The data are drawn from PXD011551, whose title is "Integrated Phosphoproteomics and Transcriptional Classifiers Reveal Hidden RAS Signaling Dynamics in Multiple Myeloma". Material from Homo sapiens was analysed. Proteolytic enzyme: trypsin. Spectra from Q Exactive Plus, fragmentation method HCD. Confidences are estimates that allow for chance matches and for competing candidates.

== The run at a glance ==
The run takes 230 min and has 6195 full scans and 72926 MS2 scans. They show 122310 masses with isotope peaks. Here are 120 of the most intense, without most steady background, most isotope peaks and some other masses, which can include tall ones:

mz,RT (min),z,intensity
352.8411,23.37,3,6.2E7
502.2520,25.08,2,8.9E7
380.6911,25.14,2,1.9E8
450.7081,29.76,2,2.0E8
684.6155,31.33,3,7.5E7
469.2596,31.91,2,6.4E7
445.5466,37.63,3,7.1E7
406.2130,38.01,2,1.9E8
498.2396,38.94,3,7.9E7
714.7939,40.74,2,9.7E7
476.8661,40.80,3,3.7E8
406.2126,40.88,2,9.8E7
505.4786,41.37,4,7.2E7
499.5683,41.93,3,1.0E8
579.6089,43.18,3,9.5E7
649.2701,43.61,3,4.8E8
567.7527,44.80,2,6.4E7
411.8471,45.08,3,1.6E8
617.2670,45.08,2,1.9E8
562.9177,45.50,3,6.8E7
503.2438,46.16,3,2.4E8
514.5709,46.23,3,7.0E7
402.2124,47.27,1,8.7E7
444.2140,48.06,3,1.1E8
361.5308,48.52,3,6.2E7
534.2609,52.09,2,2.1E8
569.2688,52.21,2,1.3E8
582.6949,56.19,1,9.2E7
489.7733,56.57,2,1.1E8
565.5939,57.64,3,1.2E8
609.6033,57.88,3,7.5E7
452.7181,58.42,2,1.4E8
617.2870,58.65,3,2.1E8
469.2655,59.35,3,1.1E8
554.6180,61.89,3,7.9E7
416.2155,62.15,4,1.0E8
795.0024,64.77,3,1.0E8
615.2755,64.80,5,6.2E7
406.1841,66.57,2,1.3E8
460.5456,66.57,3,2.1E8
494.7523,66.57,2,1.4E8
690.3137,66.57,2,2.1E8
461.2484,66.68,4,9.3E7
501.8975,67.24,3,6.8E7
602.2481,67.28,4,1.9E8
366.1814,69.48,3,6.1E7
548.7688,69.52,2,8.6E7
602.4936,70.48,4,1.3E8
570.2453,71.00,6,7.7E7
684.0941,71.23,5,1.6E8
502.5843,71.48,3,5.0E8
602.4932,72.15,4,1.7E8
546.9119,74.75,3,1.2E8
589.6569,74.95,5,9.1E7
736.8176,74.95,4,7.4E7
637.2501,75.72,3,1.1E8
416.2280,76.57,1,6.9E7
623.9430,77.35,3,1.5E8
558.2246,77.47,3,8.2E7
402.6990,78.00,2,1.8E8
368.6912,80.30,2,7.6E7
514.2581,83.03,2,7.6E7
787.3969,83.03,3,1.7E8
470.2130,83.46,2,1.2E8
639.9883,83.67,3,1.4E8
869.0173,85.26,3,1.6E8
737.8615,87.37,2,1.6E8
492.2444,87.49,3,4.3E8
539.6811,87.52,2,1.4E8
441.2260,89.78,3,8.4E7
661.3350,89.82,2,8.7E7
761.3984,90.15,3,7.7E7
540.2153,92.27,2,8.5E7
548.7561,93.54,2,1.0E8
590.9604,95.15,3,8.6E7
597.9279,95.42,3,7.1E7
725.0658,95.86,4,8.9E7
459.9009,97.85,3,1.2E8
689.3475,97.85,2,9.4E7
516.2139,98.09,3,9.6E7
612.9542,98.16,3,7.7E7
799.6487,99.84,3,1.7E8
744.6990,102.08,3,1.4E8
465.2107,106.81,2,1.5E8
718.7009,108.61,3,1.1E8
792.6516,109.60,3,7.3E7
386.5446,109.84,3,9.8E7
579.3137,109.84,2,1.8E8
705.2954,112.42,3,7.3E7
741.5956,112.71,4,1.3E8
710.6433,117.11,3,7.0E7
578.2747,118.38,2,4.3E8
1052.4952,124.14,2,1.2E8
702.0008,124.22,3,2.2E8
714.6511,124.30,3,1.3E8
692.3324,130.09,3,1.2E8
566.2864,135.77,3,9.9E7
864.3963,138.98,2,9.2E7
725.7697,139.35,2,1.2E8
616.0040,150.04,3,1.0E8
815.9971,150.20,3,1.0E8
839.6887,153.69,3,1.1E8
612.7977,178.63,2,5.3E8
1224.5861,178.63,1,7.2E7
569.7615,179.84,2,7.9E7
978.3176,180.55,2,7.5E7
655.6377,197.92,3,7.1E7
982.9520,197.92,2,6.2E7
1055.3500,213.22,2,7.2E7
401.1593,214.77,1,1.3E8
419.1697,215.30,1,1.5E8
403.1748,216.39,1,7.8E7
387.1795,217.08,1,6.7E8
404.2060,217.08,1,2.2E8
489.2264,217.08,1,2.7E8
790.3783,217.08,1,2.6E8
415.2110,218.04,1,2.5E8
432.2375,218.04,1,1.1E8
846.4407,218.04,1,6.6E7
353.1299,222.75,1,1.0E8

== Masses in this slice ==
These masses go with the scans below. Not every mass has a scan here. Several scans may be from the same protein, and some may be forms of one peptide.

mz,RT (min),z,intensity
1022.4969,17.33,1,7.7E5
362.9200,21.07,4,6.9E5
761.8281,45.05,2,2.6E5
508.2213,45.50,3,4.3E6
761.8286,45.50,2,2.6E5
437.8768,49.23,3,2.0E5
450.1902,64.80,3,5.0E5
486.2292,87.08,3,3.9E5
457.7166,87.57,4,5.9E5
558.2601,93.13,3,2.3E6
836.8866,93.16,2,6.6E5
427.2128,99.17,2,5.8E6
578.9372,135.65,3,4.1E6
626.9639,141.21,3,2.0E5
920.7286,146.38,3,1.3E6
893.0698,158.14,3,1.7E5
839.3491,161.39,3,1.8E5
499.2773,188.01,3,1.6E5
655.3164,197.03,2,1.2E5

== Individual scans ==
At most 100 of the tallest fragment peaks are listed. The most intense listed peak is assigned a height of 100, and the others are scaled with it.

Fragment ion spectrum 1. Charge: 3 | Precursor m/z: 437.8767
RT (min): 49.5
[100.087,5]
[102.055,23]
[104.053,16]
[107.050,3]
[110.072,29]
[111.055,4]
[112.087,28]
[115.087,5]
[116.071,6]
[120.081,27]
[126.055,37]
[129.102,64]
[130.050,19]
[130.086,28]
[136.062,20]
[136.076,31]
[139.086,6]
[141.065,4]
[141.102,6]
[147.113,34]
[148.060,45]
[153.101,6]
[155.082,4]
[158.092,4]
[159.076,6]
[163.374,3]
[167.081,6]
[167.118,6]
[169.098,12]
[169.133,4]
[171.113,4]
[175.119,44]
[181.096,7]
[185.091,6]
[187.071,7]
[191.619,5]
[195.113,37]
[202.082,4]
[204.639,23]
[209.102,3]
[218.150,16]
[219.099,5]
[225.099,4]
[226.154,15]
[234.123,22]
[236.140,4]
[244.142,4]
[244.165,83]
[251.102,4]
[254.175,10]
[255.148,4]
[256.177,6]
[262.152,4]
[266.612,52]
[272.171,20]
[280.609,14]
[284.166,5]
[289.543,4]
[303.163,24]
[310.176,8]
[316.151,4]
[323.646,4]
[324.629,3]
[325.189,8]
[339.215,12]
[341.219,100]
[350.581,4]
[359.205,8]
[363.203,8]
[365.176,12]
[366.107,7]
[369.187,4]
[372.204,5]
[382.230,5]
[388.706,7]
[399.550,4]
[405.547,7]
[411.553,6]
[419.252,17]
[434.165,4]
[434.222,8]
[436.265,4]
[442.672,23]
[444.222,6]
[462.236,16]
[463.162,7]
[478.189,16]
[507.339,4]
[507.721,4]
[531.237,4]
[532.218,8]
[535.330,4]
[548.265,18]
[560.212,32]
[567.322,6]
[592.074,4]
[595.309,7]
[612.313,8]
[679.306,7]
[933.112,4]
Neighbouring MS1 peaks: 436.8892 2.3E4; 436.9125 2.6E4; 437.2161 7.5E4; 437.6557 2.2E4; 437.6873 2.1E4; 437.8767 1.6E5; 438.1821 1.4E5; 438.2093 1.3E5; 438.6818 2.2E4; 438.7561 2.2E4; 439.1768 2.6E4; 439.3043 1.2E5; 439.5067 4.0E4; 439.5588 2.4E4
Candidate sequences:
1. VRT[Phospho]PVMNSEAK (0.90)
Assignments: imm. E (102.06) | imm. M (104.05) | imm. R-NH3 (112.09) | y1-H2O (129.10) | y1-NH3 (130.09) | y1 (147.11) | y4-NH3^2+ (209.10) | y2 (218.15) | b3^2+ (219.10) | b2 (256.18) | b3-H3PO4 (339.22) | y4 (434.22) | b4-H3PO4 (436.27) | y5-NH3 (531.24) | b5-H3PO4 (535.33) | y5 (548.27) | y6 (679.31)

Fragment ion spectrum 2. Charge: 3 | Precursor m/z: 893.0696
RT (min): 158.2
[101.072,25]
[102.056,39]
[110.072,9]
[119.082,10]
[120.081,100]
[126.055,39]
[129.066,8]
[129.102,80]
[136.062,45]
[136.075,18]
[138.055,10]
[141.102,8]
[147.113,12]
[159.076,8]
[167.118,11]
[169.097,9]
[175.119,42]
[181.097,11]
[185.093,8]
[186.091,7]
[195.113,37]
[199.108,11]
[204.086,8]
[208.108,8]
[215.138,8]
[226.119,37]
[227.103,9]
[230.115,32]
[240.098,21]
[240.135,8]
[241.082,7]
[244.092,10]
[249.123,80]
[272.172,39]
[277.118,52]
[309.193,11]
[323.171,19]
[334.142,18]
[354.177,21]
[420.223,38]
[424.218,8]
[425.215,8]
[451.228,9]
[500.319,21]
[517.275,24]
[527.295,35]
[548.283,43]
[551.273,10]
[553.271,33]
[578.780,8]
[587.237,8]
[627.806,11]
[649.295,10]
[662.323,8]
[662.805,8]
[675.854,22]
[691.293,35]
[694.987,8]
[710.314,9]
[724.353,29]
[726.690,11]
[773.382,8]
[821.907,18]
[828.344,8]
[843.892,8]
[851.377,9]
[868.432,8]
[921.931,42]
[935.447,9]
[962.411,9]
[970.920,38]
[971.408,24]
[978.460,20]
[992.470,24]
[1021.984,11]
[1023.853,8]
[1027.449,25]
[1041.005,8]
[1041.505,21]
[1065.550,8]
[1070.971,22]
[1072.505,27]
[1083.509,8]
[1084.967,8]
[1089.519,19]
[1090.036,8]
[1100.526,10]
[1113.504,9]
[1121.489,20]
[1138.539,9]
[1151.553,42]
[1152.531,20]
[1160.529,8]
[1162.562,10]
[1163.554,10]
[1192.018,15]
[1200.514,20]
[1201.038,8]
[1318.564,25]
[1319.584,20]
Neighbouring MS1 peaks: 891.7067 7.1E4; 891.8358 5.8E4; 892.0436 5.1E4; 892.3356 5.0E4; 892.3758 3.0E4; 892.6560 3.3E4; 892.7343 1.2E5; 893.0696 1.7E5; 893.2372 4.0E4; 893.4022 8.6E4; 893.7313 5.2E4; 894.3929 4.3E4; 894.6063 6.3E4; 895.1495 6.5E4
Candidate sequences:
1. FEGTTSLGEVRTPSQLS[Phospho]DNNC[Carbamidomethyl]RQ isolated at M+1 (0.50)
2. FEGTTSLGEVRT[Phospho]PSQLSDNNC[Carbamidomethyl]RQ isolated at M+1 (0.35)
Assignments under the best match: imm. Q (101.07) | imm. E (102.06) | imm. F (120.08) | y1-H2O (129.07) | a2 (249.12) | b2 (277.12) | b3 (334.14) | y5 (691.29) | y13^2+ (828.34) | y16-H3PO4^2+ (921.93) | y16-NH3^2+ (962.41) | y16^2+ (970.92) | y17-H3PO4^2+ (978.46) | y18-H3PO4^2+ (1021.98) | y17^2+ (1027.45) | y18^2+ (1070.97) | y19-H3PO4^2+ (1072.51) | y19^2+ (1121.49) | y21-H3PO4^2+ (1151.55) | y21-NH3^2+ (1192.02) | y21^2+ (1200.51)

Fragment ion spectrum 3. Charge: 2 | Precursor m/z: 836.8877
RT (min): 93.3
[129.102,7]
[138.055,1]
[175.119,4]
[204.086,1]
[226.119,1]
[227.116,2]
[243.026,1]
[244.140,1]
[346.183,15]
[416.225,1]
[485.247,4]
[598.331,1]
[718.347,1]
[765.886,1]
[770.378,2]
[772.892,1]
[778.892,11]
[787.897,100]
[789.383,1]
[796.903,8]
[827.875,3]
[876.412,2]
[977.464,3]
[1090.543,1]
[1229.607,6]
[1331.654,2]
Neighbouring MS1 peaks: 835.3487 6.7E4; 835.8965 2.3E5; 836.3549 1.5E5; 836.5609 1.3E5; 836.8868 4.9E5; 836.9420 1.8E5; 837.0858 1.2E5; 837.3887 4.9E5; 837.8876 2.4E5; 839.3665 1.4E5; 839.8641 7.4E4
Candidate sequences:
1. SRTAS[Phospho]LTSAASVDGNR (0.95)
2. SRT[Phospho]ASLTSAASVDGNR (0.05)
Assignments under the best match: y1 (175.12) | b2-NH3 (227.12) | b2 (244.14) | y3 (346.18) | b4 (416.23) | b5-H3PO4 (485.25) | b6-H3PO4 (598.33) | y7 (718.35) | precursor-H3PO4^2+ (787.90) | y8 (789.38) | precursor-H2O^2+ (827.88) | y9 (876.41) | y10 (977.46) | y11 (1090.54) | b13-H3PO4 (1229.61) | y14-H3PO4 (1331.65)

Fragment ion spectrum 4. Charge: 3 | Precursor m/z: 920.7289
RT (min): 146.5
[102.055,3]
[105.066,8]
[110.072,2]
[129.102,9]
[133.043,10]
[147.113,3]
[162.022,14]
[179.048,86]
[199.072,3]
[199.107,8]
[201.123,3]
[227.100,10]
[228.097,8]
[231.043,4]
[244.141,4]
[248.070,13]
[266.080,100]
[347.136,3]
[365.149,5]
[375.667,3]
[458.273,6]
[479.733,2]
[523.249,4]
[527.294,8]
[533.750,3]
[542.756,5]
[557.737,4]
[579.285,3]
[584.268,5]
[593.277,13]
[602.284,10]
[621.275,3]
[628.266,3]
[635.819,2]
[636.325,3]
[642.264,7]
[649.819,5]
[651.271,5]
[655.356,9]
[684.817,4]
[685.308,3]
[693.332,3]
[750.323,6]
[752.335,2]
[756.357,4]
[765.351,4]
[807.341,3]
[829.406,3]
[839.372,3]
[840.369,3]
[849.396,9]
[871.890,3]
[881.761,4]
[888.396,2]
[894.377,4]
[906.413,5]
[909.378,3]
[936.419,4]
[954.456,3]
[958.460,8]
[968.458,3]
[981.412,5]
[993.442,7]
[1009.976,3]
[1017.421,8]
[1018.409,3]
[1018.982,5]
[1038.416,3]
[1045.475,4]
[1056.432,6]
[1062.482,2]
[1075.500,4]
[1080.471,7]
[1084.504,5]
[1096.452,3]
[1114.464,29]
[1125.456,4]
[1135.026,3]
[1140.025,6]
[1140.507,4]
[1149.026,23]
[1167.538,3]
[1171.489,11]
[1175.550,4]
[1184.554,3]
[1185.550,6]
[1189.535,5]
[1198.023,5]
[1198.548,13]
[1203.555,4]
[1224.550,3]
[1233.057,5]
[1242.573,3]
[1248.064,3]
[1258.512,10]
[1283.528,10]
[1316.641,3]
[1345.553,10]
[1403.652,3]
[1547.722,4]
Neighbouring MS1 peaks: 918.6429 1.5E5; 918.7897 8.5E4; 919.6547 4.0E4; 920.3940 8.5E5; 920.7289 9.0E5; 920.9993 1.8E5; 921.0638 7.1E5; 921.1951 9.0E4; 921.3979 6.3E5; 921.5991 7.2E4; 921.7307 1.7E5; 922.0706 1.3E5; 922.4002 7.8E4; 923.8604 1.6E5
Candidate sequences:
1. SRTLS[Phospho]QSSESGTLSSGPPGHTMEVSC[Carbamidomethyl] isolated at M+1 (0.90)
2. SRTLSQS[Phospho]SESGTLSSGPPGHTMEVSC[Carbamidomethyl] isolated at M+1 (0.05)
Assignments under the best match: imm. E (102.06) | imm. H (110.07) | imm. C(cam) (133.04) | y1 (179.05) | int LS (201.12) | b2 (244.14) | y2-H2O (248.07) | y2 (266.08) | y3-H2O (347.14) | y3 (365.15) | b4 (458.27) | b9-H3PO4^2+ (479.73) | b10-H3PO4^2+ (523.25) | b5-H3PO4 (527.29) | y10^2+ (557.74) | b12-H3PO4^2+ (602.28) | b12-H2O^2+ (642.26) | b12^2+ (651.27) | b6-H3PO4 (655.36) | b7 (840.37) | b17^2+ (871.89) | b8-H2O (909.38) | b9-H3PO4 (958.46) | b20-H3PO4^2+ (968.46) | y9 (1017.42) | b21-H3PO4^2+ (1018.98) | b9-H2O (1038.42) | b9 (1056.43) | b22-H3PO4^2+ (1084.50) | y10-H2O (1096.45) | y10 (1114.46) | b10-H2O (1125.46) | b23-H3PO4^2+ (1149.03) | y11 (1171.49) | b23^2+ (1198.02) | b24-H3PO4^2+ (1198.55) | b12-H3PO4 (1203.56) | y12 (1258.51) | b12-H2O (1283.53) | b13-H3PO4 (1316.64) | y13 (1345.55) | b16-H3PO4 (1547.72)

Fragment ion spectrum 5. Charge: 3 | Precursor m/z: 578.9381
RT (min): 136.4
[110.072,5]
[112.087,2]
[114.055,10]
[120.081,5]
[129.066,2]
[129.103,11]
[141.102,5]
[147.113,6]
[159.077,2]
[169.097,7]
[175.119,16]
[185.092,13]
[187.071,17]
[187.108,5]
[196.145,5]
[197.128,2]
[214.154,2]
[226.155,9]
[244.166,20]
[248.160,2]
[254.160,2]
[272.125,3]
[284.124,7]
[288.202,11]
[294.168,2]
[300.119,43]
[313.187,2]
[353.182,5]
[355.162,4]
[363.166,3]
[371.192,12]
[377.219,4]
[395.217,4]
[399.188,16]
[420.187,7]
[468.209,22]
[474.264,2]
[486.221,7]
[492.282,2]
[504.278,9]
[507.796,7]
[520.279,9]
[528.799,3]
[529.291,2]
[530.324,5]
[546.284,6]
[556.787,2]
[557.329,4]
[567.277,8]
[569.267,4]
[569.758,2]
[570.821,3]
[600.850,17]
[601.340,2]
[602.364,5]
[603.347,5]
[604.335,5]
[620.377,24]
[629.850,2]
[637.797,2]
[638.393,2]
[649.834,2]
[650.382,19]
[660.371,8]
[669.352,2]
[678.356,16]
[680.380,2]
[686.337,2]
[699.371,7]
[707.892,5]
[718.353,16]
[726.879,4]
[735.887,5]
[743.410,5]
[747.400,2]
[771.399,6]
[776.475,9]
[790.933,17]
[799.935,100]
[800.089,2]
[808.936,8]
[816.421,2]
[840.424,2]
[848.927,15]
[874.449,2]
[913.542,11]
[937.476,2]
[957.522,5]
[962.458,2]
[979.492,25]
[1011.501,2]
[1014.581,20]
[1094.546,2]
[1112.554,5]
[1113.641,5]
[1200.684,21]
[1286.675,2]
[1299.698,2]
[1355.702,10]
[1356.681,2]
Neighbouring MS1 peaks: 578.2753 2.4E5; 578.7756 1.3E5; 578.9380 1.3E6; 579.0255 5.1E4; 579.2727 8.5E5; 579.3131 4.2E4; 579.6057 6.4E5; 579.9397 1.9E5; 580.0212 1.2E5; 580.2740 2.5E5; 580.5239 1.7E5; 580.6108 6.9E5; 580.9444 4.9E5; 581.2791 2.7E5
Candidate sequences:
1. AADVS[Phospho]VTHRPPLS[Phospho]PK (0.98)
Assignments: imm. H (110.07) | imm. R-NH3 (112.09) | y1-H2O (129.10) | y1 (147.11) | y2-H2O (226.16) | y2 (244.17) | y3-H3PO4 (313.19) | y9-H3PO4^2+ (507.80) | precursor-H3PO4^3+ (546.28) | y9^2+ (556.79) | y10-H3PO4^2+ (557.33) | y6-H3PO4 (620.38) | y6 (718.35) | y7-H3PO4 (776.48) | y7 (874.45) | y8-H3PO4 (913.54) | y8 (1011.50) | y9-H3PO4 (1014.58) | y9-H2O (1094.55) | y9 (1112.55) | y10-H3PO4 (1113.64)

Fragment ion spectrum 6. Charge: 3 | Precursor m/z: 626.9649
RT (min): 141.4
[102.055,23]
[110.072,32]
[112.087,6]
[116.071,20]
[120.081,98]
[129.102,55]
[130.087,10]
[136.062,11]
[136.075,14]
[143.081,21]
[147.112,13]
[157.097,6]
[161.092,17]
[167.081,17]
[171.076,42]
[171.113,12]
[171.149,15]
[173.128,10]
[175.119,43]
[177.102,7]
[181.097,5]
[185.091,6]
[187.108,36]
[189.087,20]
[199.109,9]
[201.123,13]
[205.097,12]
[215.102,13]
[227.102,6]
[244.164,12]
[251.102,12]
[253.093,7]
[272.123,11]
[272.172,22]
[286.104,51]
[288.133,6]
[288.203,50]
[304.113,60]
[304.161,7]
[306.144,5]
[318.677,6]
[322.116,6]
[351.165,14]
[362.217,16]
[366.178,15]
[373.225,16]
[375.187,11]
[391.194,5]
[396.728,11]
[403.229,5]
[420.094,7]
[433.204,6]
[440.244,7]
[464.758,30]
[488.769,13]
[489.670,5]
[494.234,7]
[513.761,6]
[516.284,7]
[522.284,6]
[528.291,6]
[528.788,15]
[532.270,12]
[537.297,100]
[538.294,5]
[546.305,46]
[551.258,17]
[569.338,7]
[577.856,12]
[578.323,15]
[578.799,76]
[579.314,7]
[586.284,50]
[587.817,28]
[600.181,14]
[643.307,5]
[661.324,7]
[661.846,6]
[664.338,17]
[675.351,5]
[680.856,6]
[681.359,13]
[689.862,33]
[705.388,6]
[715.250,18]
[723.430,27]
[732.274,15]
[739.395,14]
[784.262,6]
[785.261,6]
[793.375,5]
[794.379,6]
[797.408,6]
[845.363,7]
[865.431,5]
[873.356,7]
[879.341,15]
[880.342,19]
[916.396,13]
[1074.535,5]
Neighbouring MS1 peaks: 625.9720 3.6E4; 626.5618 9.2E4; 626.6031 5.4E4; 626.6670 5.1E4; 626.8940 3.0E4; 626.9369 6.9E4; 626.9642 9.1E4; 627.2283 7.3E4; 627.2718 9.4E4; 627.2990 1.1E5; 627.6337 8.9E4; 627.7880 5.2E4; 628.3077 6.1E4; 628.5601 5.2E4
Candidate sequences:
1. STDVGFTPPSS[Phospho]PPTRPR (0.95)
Assignments: imm. R-NH3 (112.09) | imm. F (120.08) | a2 (161.09) | b2-H2O (171.08) | y1 (175.12) | b2 (189.09) | int DVG (272.12) | y2 (272.17) | b3-H2O (286.10) | int GFT-H2O (288.13) | b3 (304.11) | int GFT (306.14) | y6^2+ (362.22) | y7-H3PO4^2+ (396.73) | y8-H3PO4^2+ (440.24) | y9-H3PO4^2+ (488.77) | y10-H3PO4^2+ (537.30) | y10^2+ (586.28) | y11-H3PO4^2+ (587.82) | y13-H3PO4^2+ (689.86) | y6 (723.43) | y14-H3PO4^2+ (739.40)

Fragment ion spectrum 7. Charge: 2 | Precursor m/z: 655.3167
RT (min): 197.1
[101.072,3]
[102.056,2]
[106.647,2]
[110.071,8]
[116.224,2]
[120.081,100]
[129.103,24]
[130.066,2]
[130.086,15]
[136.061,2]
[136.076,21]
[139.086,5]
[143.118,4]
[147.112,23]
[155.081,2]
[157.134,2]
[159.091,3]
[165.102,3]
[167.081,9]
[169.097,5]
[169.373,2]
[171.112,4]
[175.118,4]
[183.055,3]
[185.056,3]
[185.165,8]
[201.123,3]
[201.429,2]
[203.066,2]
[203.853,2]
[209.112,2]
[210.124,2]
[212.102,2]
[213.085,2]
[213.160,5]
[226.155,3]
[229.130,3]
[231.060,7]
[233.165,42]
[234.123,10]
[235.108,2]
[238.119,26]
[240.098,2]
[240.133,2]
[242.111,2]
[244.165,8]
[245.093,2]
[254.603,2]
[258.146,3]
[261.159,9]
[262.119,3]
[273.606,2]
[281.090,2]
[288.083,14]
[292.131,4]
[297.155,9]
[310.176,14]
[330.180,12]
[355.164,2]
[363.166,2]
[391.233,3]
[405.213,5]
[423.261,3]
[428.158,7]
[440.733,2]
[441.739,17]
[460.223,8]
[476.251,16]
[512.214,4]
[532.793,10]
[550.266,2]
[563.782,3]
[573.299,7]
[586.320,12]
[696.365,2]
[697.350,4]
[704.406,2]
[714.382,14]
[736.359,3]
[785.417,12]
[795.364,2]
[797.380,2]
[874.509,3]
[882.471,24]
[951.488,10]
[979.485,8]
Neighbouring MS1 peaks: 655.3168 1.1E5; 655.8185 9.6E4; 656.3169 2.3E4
Candidate sequences:
1. FLS[Phospho]PAQYLYK (0.99)
Assignments: imm. Q (101.07) | imm. F (120.08) | y1-H2O (129.10) | y1-NH3 (130.09) | imm. Y (136.08) | y1 (147.11) | int PA (169.10) | a2 (233.17) | b2 (261.16) | int LS[Phospho] (281.09) | int QY (292.13) | int PAQ (297.16) | y2 (310.18) | b3-H3PO4 (330.18) | int AQY (363.17) | int QYL (405.21) | y3 (423.26) | b3 (428.16) | y7^2+ (441.74) | y8-H3PO4^2+ (476.25) | y9-H3PO4^2+ (532.79) | int PAQYL (573.30) | y4 (586.32) | y5-NH3 (697.35) | y5 (714.38) | y6 (785.42) | y7 (882.47) | y8-H3PO4 (951.49)

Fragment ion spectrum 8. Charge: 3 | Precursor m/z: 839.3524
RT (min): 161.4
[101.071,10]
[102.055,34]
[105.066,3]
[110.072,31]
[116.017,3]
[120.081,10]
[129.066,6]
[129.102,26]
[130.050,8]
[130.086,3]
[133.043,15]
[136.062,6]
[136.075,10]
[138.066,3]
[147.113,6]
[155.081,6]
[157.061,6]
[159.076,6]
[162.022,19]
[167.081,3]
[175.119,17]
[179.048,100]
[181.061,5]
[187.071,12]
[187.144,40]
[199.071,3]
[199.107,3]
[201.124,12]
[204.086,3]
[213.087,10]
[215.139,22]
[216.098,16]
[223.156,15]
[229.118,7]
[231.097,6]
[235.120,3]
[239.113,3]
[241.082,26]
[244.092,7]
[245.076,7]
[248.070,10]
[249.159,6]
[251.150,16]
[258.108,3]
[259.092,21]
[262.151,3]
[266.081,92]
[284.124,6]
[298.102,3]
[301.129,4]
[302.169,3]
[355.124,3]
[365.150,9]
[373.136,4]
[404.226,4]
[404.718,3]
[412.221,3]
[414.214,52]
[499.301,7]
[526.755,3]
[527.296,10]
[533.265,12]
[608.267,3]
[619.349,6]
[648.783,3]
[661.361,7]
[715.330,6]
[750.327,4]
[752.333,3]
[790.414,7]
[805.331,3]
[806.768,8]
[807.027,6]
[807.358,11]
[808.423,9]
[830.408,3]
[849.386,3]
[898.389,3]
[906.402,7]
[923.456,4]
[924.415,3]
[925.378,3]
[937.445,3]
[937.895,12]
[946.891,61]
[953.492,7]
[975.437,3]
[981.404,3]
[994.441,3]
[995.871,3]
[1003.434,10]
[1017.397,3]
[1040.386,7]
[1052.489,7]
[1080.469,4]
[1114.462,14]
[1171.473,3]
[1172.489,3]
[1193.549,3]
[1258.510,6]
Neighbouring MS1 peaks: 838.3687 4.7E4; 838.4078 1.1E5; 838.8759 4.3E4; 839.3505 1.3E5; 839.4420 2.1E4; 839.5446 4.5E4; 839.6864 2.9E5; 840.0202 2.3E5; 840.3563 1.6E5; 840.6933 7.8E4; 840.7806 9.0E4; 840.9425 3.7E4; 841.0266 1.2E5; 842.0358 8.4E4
Candidate sequences:
1. TLSQS[Phospho]SESGTLSSGPPGHTMEVSC[Carbamidomethyl] (0.35)
2. TLSQSS[Phospho]ESGTLSSGPPGHTMEVSC[Carbamidomethyl] (0.25)
3. TLSQSSESGT[Phospho]LSSGPPGHTMEVSC[Carbamidomethyl] (0.10)
4. TLSQSSES[Phospho]GTLSSGPPGHTMEVSC[Carbamidomethyl] (0.10)
Assignments under the best match: imm. Q (101.07) | imm. E (102.06) | imm. H (110.07) | imm. C(cam) (133.04) | y1 (179.05) | a2 (187.14) | b2 (215.14) | y2-H2O (248.07) | y2 (266.08) | b3 (302.17) | y3 (365.15) | b4-H2O (412.22) | b7-H3PO4 (715.33) | b19-NH3^2+ (937.90) | b20-NH3^2+ (1003.43) | y9 (1017.40) | b10-H2O (1040.39) | y10 (1114.46) | b11 (1171.47) | b12 (1258.51)

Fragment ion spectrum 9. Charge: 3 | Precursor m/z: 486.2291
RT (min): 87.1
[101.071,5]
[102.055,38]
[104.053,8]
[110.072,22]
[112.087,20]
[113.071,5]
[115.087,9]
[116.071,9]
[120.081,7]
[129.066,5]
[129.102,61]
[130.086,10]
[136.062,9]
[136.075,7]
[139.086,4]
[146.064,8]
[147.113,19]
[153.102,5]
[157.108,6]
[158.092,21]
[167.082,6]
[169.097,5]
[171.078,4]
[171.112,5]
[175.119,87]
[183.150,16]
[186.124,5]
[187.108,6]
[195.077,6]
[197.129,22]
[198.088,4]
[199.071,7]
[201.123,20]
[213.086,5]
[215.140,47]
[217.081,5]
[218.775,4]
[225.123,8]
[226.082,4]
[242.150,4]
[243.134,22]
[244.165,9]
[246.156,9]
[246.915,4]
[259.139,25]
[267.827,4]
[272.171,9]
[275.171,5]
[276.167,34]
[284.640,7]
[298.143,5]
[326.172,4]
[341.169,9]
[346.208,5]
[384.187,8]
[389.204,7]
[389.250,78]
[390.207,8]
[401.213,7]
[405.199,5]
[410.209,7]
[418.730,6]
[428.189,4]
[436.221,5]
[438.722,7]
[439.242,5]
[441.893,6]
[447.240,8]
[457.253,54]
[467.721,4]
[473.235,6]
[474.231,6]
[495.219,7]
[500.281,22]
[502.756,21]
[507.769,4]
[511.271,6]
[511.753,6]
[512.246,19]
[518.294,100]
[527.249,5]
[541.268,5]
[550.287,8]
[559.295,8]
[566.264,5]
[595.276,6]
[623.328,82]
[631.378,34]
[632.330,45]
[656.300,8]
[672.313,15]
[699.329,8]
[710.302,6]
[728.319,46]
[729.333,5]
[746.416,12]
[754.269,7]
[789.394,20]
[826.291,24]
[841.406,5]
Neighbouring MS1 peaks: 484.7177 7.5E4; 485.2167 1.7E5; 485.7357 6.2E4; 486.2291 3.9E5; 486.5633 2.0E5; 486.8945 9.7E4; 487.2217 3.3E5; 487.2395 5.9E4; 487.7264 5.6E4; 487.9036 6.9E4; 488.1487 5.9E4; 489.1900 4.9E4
Candidate sequences:
1. KGES[Phospho]QTDIEITR (0.80)
2. KGESQT[Phospho]DIEITR (0.20)
Assignments under the best match: imm. Q (101.07) | imm. E (102.06) | imm. R-NH3 (112.09) | y1-H2O (157.11) | y1-NH3 (158.09) | b2-NH3 (169.10) | y1 (175.12) | b2 (186.12) | y2-NH3 (259.14) | y2 (276.17) | b3-NH3 (298.14) | b4-H3PO4 (384.19) | y3 (389.25) | y4-H2O (500.28) | b5-H3PO4 (512.25) | y4 (518.29) | y5 (631.38) | b7-H3PO4 (728.32) | b7 (826.29) | b8-H3PO4 (841.41)

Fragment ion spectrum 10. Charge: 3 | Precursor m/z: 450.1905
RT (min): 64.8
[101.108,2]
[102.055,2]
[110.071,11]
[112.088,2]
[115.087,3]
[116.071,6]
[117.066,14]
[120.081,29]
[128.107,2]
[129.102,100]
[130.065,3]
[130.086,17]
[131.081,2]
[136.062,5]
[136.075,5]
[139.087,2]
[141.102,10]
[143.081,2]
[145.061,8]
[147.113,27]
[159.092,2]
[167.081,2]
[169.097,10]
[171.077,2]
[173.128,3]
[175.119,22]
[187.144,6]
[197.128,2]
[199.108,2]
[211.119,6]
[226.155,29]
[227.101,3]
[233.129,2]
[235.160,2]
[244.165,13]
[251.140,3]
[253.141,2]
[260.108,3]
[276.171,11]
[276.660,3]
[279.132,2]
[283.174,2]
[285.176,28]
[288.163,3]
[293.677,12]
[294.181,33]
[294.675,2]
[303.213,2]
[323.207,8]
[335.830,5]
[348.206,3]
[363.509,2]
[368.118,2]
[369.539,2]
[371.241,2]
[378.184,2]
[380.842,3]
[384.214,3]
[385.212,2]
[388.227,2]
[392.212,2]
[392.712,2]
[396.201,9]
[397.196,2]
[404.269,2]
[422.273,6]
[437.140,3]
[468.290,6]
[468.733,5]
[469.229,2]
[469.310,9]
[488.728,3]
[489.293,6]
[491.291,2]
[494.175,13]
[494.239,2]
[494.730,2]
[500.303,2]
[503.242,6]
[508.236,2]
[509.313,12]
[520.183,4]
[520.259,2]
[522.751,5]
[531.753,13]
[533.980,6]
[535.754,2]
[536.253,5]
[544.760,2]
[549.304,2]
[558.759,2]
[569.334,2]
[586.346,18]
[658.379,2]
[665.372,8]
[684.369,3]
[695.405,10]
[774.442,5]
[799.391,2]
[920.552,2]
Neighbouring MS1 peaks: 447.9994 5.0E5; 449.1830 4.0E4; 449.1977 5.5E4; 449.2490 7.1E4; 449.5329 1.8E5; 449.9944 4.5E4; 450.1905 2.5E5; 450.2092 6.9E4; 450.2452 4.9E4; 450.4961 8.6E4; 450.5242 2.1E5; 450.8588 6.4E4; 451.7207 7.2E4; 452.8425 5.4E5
Candidate sequences:
1. GSTS[Phospho]HDDFKFK (0.90)
2. GST[Phospho]SHDDFKFK (0.05)
Assignments under the best match: imm. K (101.11) | imm. H (110.07) | a2 (117.07) | imm. F (120.08) | y1-H2O (129.10) | y1-NH3 (130.09) | b2 (145.06) | y1 (147.11) | y2-H2O (276.17) | y4-NH3^2+ (276.66) | y4^2+ (285.18) | y2 (294.18) | int HDD (368.12) | y3 (422.27) | y7^2+ (468.73) | y8-H3PO4^2+ (503.24) | y4 (569.33) | y5 (684.37) | y6 (799.39)

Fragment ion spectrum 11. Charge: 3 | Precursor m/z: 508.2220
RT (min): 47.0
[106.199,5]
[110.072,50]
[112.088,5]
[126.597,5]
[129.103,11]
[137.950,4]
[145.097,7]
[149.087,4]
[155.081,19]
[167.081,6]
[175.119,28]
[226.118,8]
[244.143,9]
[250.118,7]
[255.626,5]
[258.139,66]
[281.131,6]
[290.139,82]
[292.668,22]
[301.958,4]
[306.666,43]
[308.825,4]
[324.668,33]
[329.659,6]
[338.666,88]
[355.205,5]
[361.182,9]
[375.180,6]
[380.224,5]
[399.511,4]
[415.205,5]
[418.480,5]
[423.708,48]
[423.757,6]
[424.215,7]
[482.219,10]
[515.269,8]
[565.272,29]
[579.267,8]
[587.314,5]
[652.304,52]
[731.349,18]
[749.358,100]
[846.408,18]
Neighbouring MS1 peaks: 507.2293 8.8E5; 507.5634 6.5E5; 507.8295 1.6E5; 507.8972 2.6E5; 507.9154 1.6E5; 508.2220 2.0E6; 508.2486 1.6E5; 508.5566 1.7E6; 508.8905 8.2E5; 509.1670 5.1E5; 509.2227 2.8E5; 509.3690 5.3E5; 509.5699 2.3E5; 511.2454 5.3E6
Candidate sequences:
1. HKM[Oxidation]S[Phospho]PPPSGFGER (0.99)
Assignments: imm. H (110.07) | imm. R-NH3 (112.09) | y1 (175.12) | b5-H3PO4^2+ (290.14) | b6-H3PO4^2+ (338.67) | y3 (361.18) | y7^2+ (375.18) | y8^2+ (423.71) | b4-H3PO4 (482.22) | y5 (565.27) | b5-H3PO4 (579.27) | y6 (652.30) | y7-H2O (731.35) | y7 (749.36) | y8 (846.41)

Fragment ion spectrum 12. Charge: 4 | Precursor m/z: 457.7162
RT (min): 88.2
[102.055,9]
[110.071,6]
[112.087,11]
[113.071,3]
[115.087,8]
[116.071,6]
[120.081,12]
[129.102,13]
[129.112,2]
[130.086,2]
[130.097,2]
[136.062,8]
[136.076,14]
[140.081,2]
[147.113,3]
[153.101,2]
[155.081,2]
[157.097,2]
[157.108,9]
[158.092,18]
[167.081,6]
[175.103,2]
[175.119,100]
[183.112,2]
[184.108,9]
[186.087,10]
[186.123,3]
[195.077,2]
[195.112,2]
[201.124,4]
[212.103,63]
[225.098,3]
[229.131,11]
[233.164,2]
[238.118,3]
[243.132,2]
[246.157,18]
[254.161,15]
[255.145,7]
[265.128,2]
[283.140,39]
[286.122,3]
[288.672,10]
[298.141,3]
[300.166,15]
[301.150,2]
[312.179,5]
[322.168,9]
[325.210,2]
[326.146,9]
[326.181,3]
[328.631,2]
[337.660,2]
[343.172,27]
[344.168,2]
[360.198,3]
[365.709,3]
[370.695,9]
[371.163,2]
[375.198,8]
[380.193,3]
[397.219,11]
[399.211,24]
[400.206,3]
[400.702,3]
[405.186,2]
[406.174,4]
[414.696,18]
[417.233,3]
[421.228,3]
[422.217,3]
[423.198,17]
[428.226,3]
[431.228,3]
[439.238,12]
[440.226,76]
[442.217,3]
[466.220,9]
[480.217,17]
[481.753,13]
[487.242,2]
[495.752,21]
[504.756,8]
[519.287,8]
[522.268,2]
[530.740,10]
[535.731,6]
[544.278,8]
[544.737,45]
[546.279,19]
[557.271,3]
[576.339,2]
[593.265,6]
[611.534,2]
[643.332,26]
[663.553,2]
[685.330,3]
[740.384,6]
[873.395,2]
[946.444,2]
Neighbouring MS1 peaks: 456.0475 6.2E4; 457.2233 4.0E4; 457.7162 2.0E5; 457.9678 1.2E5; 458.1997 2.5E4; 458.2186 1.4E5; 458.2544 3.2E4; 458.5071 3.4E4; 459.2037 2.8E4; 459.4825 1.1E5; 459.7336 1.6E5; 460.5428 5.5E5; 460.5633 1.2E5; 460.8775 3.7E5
Candidate sequences:
1. RPPRS[Phospho]PGMEPPFSHR (0.99)
Assignments: imm. E (102.06) | imm. H (110.07) | imm. R-NH3 (112.09) | imm. F (120.08) | a1 (129.11) | int PG (155.08) | y1-H2O (157.11) | y1-NH3 (158.09) | y1 (175.12) | int PP (195.11) | int SH (225.10) | b2 (254.16) | y4-NH3^2+ (265.13) | int PGM (286.12) | b5-H3PO4^2+ (288.67) | y2 (312.18) | y5^2+ (322.17) | b5^2+ (337.66) | b7-H3PO4^2+ (365.71) | y6^2+ (370.70) | y3 (399.21) | b7^2+ (414.70) | b8-H3PO4^2+ (431.23) | b8^2+ (480.22) | b9-H3PO4^2+ (495.75) | b9-H2O^2+ (535.73) | b10-H3PO4^2+ (544.28) | b9^2+ (544.74) | y4 (546.28) | b5-H3PO4 (576.34) | b10^2+ (593.27) | y5 (643.33) | y6 (740.38)

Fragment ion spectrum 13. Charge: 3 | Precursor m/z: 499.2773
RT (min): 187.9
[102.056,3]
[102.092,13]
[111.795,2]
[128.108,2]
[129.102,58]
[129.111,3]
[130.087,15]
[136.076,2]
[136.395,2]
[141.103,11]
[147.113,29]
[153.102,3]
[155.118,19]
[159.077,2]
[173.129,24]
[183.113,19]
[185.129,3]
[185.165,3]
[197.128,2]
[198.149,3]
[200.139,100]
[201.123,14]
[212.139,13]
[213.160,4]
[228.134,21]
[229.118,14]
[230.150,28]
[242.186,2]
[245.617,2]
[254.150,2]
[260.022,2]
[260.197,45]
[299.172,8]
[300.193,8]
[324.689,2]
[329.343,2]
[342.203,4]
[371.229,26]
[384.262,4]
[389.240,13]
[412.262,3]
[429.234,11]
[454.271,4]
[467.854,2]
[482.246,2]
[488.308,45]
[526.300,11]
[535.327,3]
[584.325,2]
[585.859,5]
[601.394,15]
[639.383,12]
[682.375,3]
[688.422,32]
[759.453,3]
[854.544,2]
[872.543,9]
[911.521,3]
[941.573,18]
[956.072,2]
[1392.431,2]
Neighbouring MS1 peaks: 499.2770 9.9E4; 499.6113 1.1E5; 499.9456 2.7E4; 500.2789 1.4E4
Candidate sequences:
1. NITKS[Phospho]LASLVEIK (0.98)
Assignments: imm. E (102.06) | y1-H2O (129.10) | y1-NH3 (130.09) | y1 (147.11) | int AS (159.08) | int SL-CO (173.13) | int SL-H2O (183.11) | int LA (185.13) | int LV-CO (185.17) | a2 (200.14) | int SL (201.12) | int TK-H2O (212.14) | int LV (213.16) | b2 (228.13) | int VE (229.12) | int TK (230.15) | y2-H2O (242.19) | y2 (260.20) | int SLV (300.19) | int LVE (342.20) | y3-H2O (371.23) | y3 (389.24) | int SLVE (429.23) | y4 (488.31) | b5-H3PO4 (526.30) | y10-H3PO4^2+ (535.33) | y10^2+ (584.33) | y11-H3PO4^2+ (585.86) | y5 (601.39) | b6-H3PO4 (639.38) | y12-H2O^2+ (682.38) | y6 (688.42) | y7 (759.45) | y8-H2O (854.54) | y8 (872.54) | y9-H3PO4 (941.57)

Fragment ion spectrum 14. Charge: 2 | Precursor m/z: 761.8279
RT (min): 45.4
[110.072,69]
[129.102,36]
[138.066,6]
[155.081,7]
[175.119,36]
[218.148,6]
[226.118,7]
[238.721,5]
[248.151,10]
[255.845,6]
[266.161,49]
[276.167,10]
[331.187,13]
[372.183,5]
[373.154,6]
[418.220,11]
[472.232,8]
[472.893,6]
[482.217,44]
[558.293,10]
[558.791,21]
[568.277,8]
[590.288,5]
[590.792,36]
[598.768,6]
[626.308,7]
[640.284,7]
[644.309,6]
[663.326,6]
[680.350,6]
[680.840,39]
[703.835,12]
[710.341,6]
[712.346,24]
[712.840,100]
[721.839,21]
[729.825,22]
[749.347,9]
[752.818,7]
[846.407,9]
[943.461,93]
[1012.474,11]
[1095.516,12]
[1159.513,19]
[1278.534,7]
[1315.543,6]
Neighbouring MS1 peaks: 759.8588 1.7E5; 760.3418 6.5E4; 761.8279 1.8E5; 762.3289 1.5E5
Candidate sequences:
1. HKM[Oxidation]S[Phospho]PPPSGFGER (0.99)
Assignments: imm. H (110.07) | y1 (175.12) | b2-H2O (248.15) | b2 (266.16) | y9^2+ (472.23) | b4-H3PO4 (482.22) | y12-H3PO4^2+ (644.31) | precursor-H3PO4^2+ (712.84) | precursor-CH4SO^2+ (729.83) | precursor-H2O^2+ (752.82) | y8 (846.41) | y9 (943.46) | y10-H3PO4 (1012.47) | y11-H3PO4 (1159.51)

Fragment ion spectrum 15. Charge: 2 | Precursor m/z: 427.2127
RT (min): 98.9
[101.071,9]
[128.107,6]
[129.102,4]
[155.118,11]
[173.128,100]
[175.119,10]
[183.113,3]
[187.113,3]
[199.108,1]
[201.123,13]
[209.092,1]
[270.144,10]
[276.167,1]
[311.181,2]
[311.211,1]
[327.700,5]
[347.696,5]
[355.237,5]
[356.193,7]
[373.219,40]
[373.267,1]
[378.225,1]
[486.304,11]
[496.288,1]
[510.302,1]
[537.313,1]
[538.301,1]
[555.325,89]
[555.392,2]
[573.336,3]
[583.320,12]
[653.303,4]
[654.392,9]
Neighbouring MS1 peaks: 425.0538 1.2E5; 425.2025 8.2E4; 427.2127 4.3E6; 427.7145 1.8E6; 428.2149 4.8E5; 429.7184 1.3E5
Candidate sequences:
1. TVS[Phospho]LPTR (0.99)
Assignments: a2 (173.13) | y1 (175.12) | b2-H2O (183.11) | int PT (199.11) | b2 (201.12) | b3-H3PO4 (270.14) | y2 (276.17) | y6-H3PO4^2+ (327.70) | y3-NH3 (356.19) | y3 (373.22) | precursor-H3PO4^2+ (378.23) | y4 (486.30) | y5-H3PO4 (555.33) | y5 (653.30) | y6-H3PO4 (654.39)

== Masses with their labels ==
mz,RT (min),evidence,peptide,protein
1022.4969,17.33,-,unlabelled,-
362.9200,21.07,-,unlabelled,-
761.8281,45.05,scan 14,HKM[Oxidation]S[Phospho]PPPSGFGER,RAVER1
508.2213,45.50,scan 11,HKM[Oxidation]S[Phospho]PPPSGFGER,RAVER1
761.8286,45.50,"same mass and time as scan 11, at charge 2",HKM[Oxidation]S[Phospho]PPPSGFGER,RAVER1
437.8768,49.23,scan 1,VRT[Phospho]PVMNSEAK,WDR43
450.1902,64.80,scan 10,GSTS[Phospho]HDDFKFK (site uncertain),KIF21B
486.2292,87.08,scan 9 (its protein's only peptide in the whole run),KGES[Phospho]QTDIEITR (site uncertain),CCT3 (rests on one peptide)
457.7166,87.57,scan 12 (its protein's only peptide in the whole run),RPPRS[Phospho]PGMEPPFSHR,TEP1 (rests on one peptide)
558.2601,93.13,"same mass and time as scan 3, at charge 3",SRTAS[Phospho]LTSAASVDGNR (site uncertain),NDRG2
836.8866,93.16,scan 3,SRTAS[Phospho]LTSAASVDGNR (site uncertain),NDRG2
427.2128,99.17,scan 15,TVS[Phospho]LPTR,KIF21B
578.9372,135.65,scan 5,AADVS[Phospho]VTHRPPLS[Phospho]PK,RAVER1 (or a close relative)
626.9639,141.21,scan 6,STDVGFTPPSS[Phospho]PPTRPR,KIF21B
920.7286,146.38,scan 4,SRTLS[Phospho]QSSESGTLSSGPPGHTMEVSC[Carbamidomethyl] isolated at M+1 (site uncertain),NDRG2
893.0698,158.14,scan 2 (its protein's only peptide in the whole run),FEGTTSLGEVRTPSQLS[Phospho]DNNC[Carbamidomethyl]RQ isolated at M+1 (site uncertain),VPS26B (rests on one peptide)
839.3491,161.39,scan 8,TLSQS[Phospho]SESGTLSSGPPGHTMEVSC[Carbamidomethyl] (site uncertain),NDRG2
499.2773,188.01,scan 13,NITKS[Phospho]LASLVEIK,KIF21B
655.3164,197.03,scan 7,FLS[Phospho]PAQYLYK,MDM1

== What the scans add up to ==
- Scans 3, 4 and 8: 3 peptides of Protein NDRG2 (NDRG2, Q9UN36). These scans cover residues 328-343 and 346-371 of its 371 residues.
- Scans 5, 11 and 14: 2 peptides of Isoform 2 of Ribonucleoprotein PTB-binding 1 (RAVER1, Q8IY67-2). These scans cover residues 2-16 and 614-626 of its 739 residues. 1 of the peptides could also come from a close relative.
- Scans 6, 10, 13 and 15: 4 peptides of Kinesin-like protein KIF21B (KIF21B, O75037). These scans cover residues 1126-1136, 1163-1175, 1195-1201 and 1231-1247 of its 1637 residues.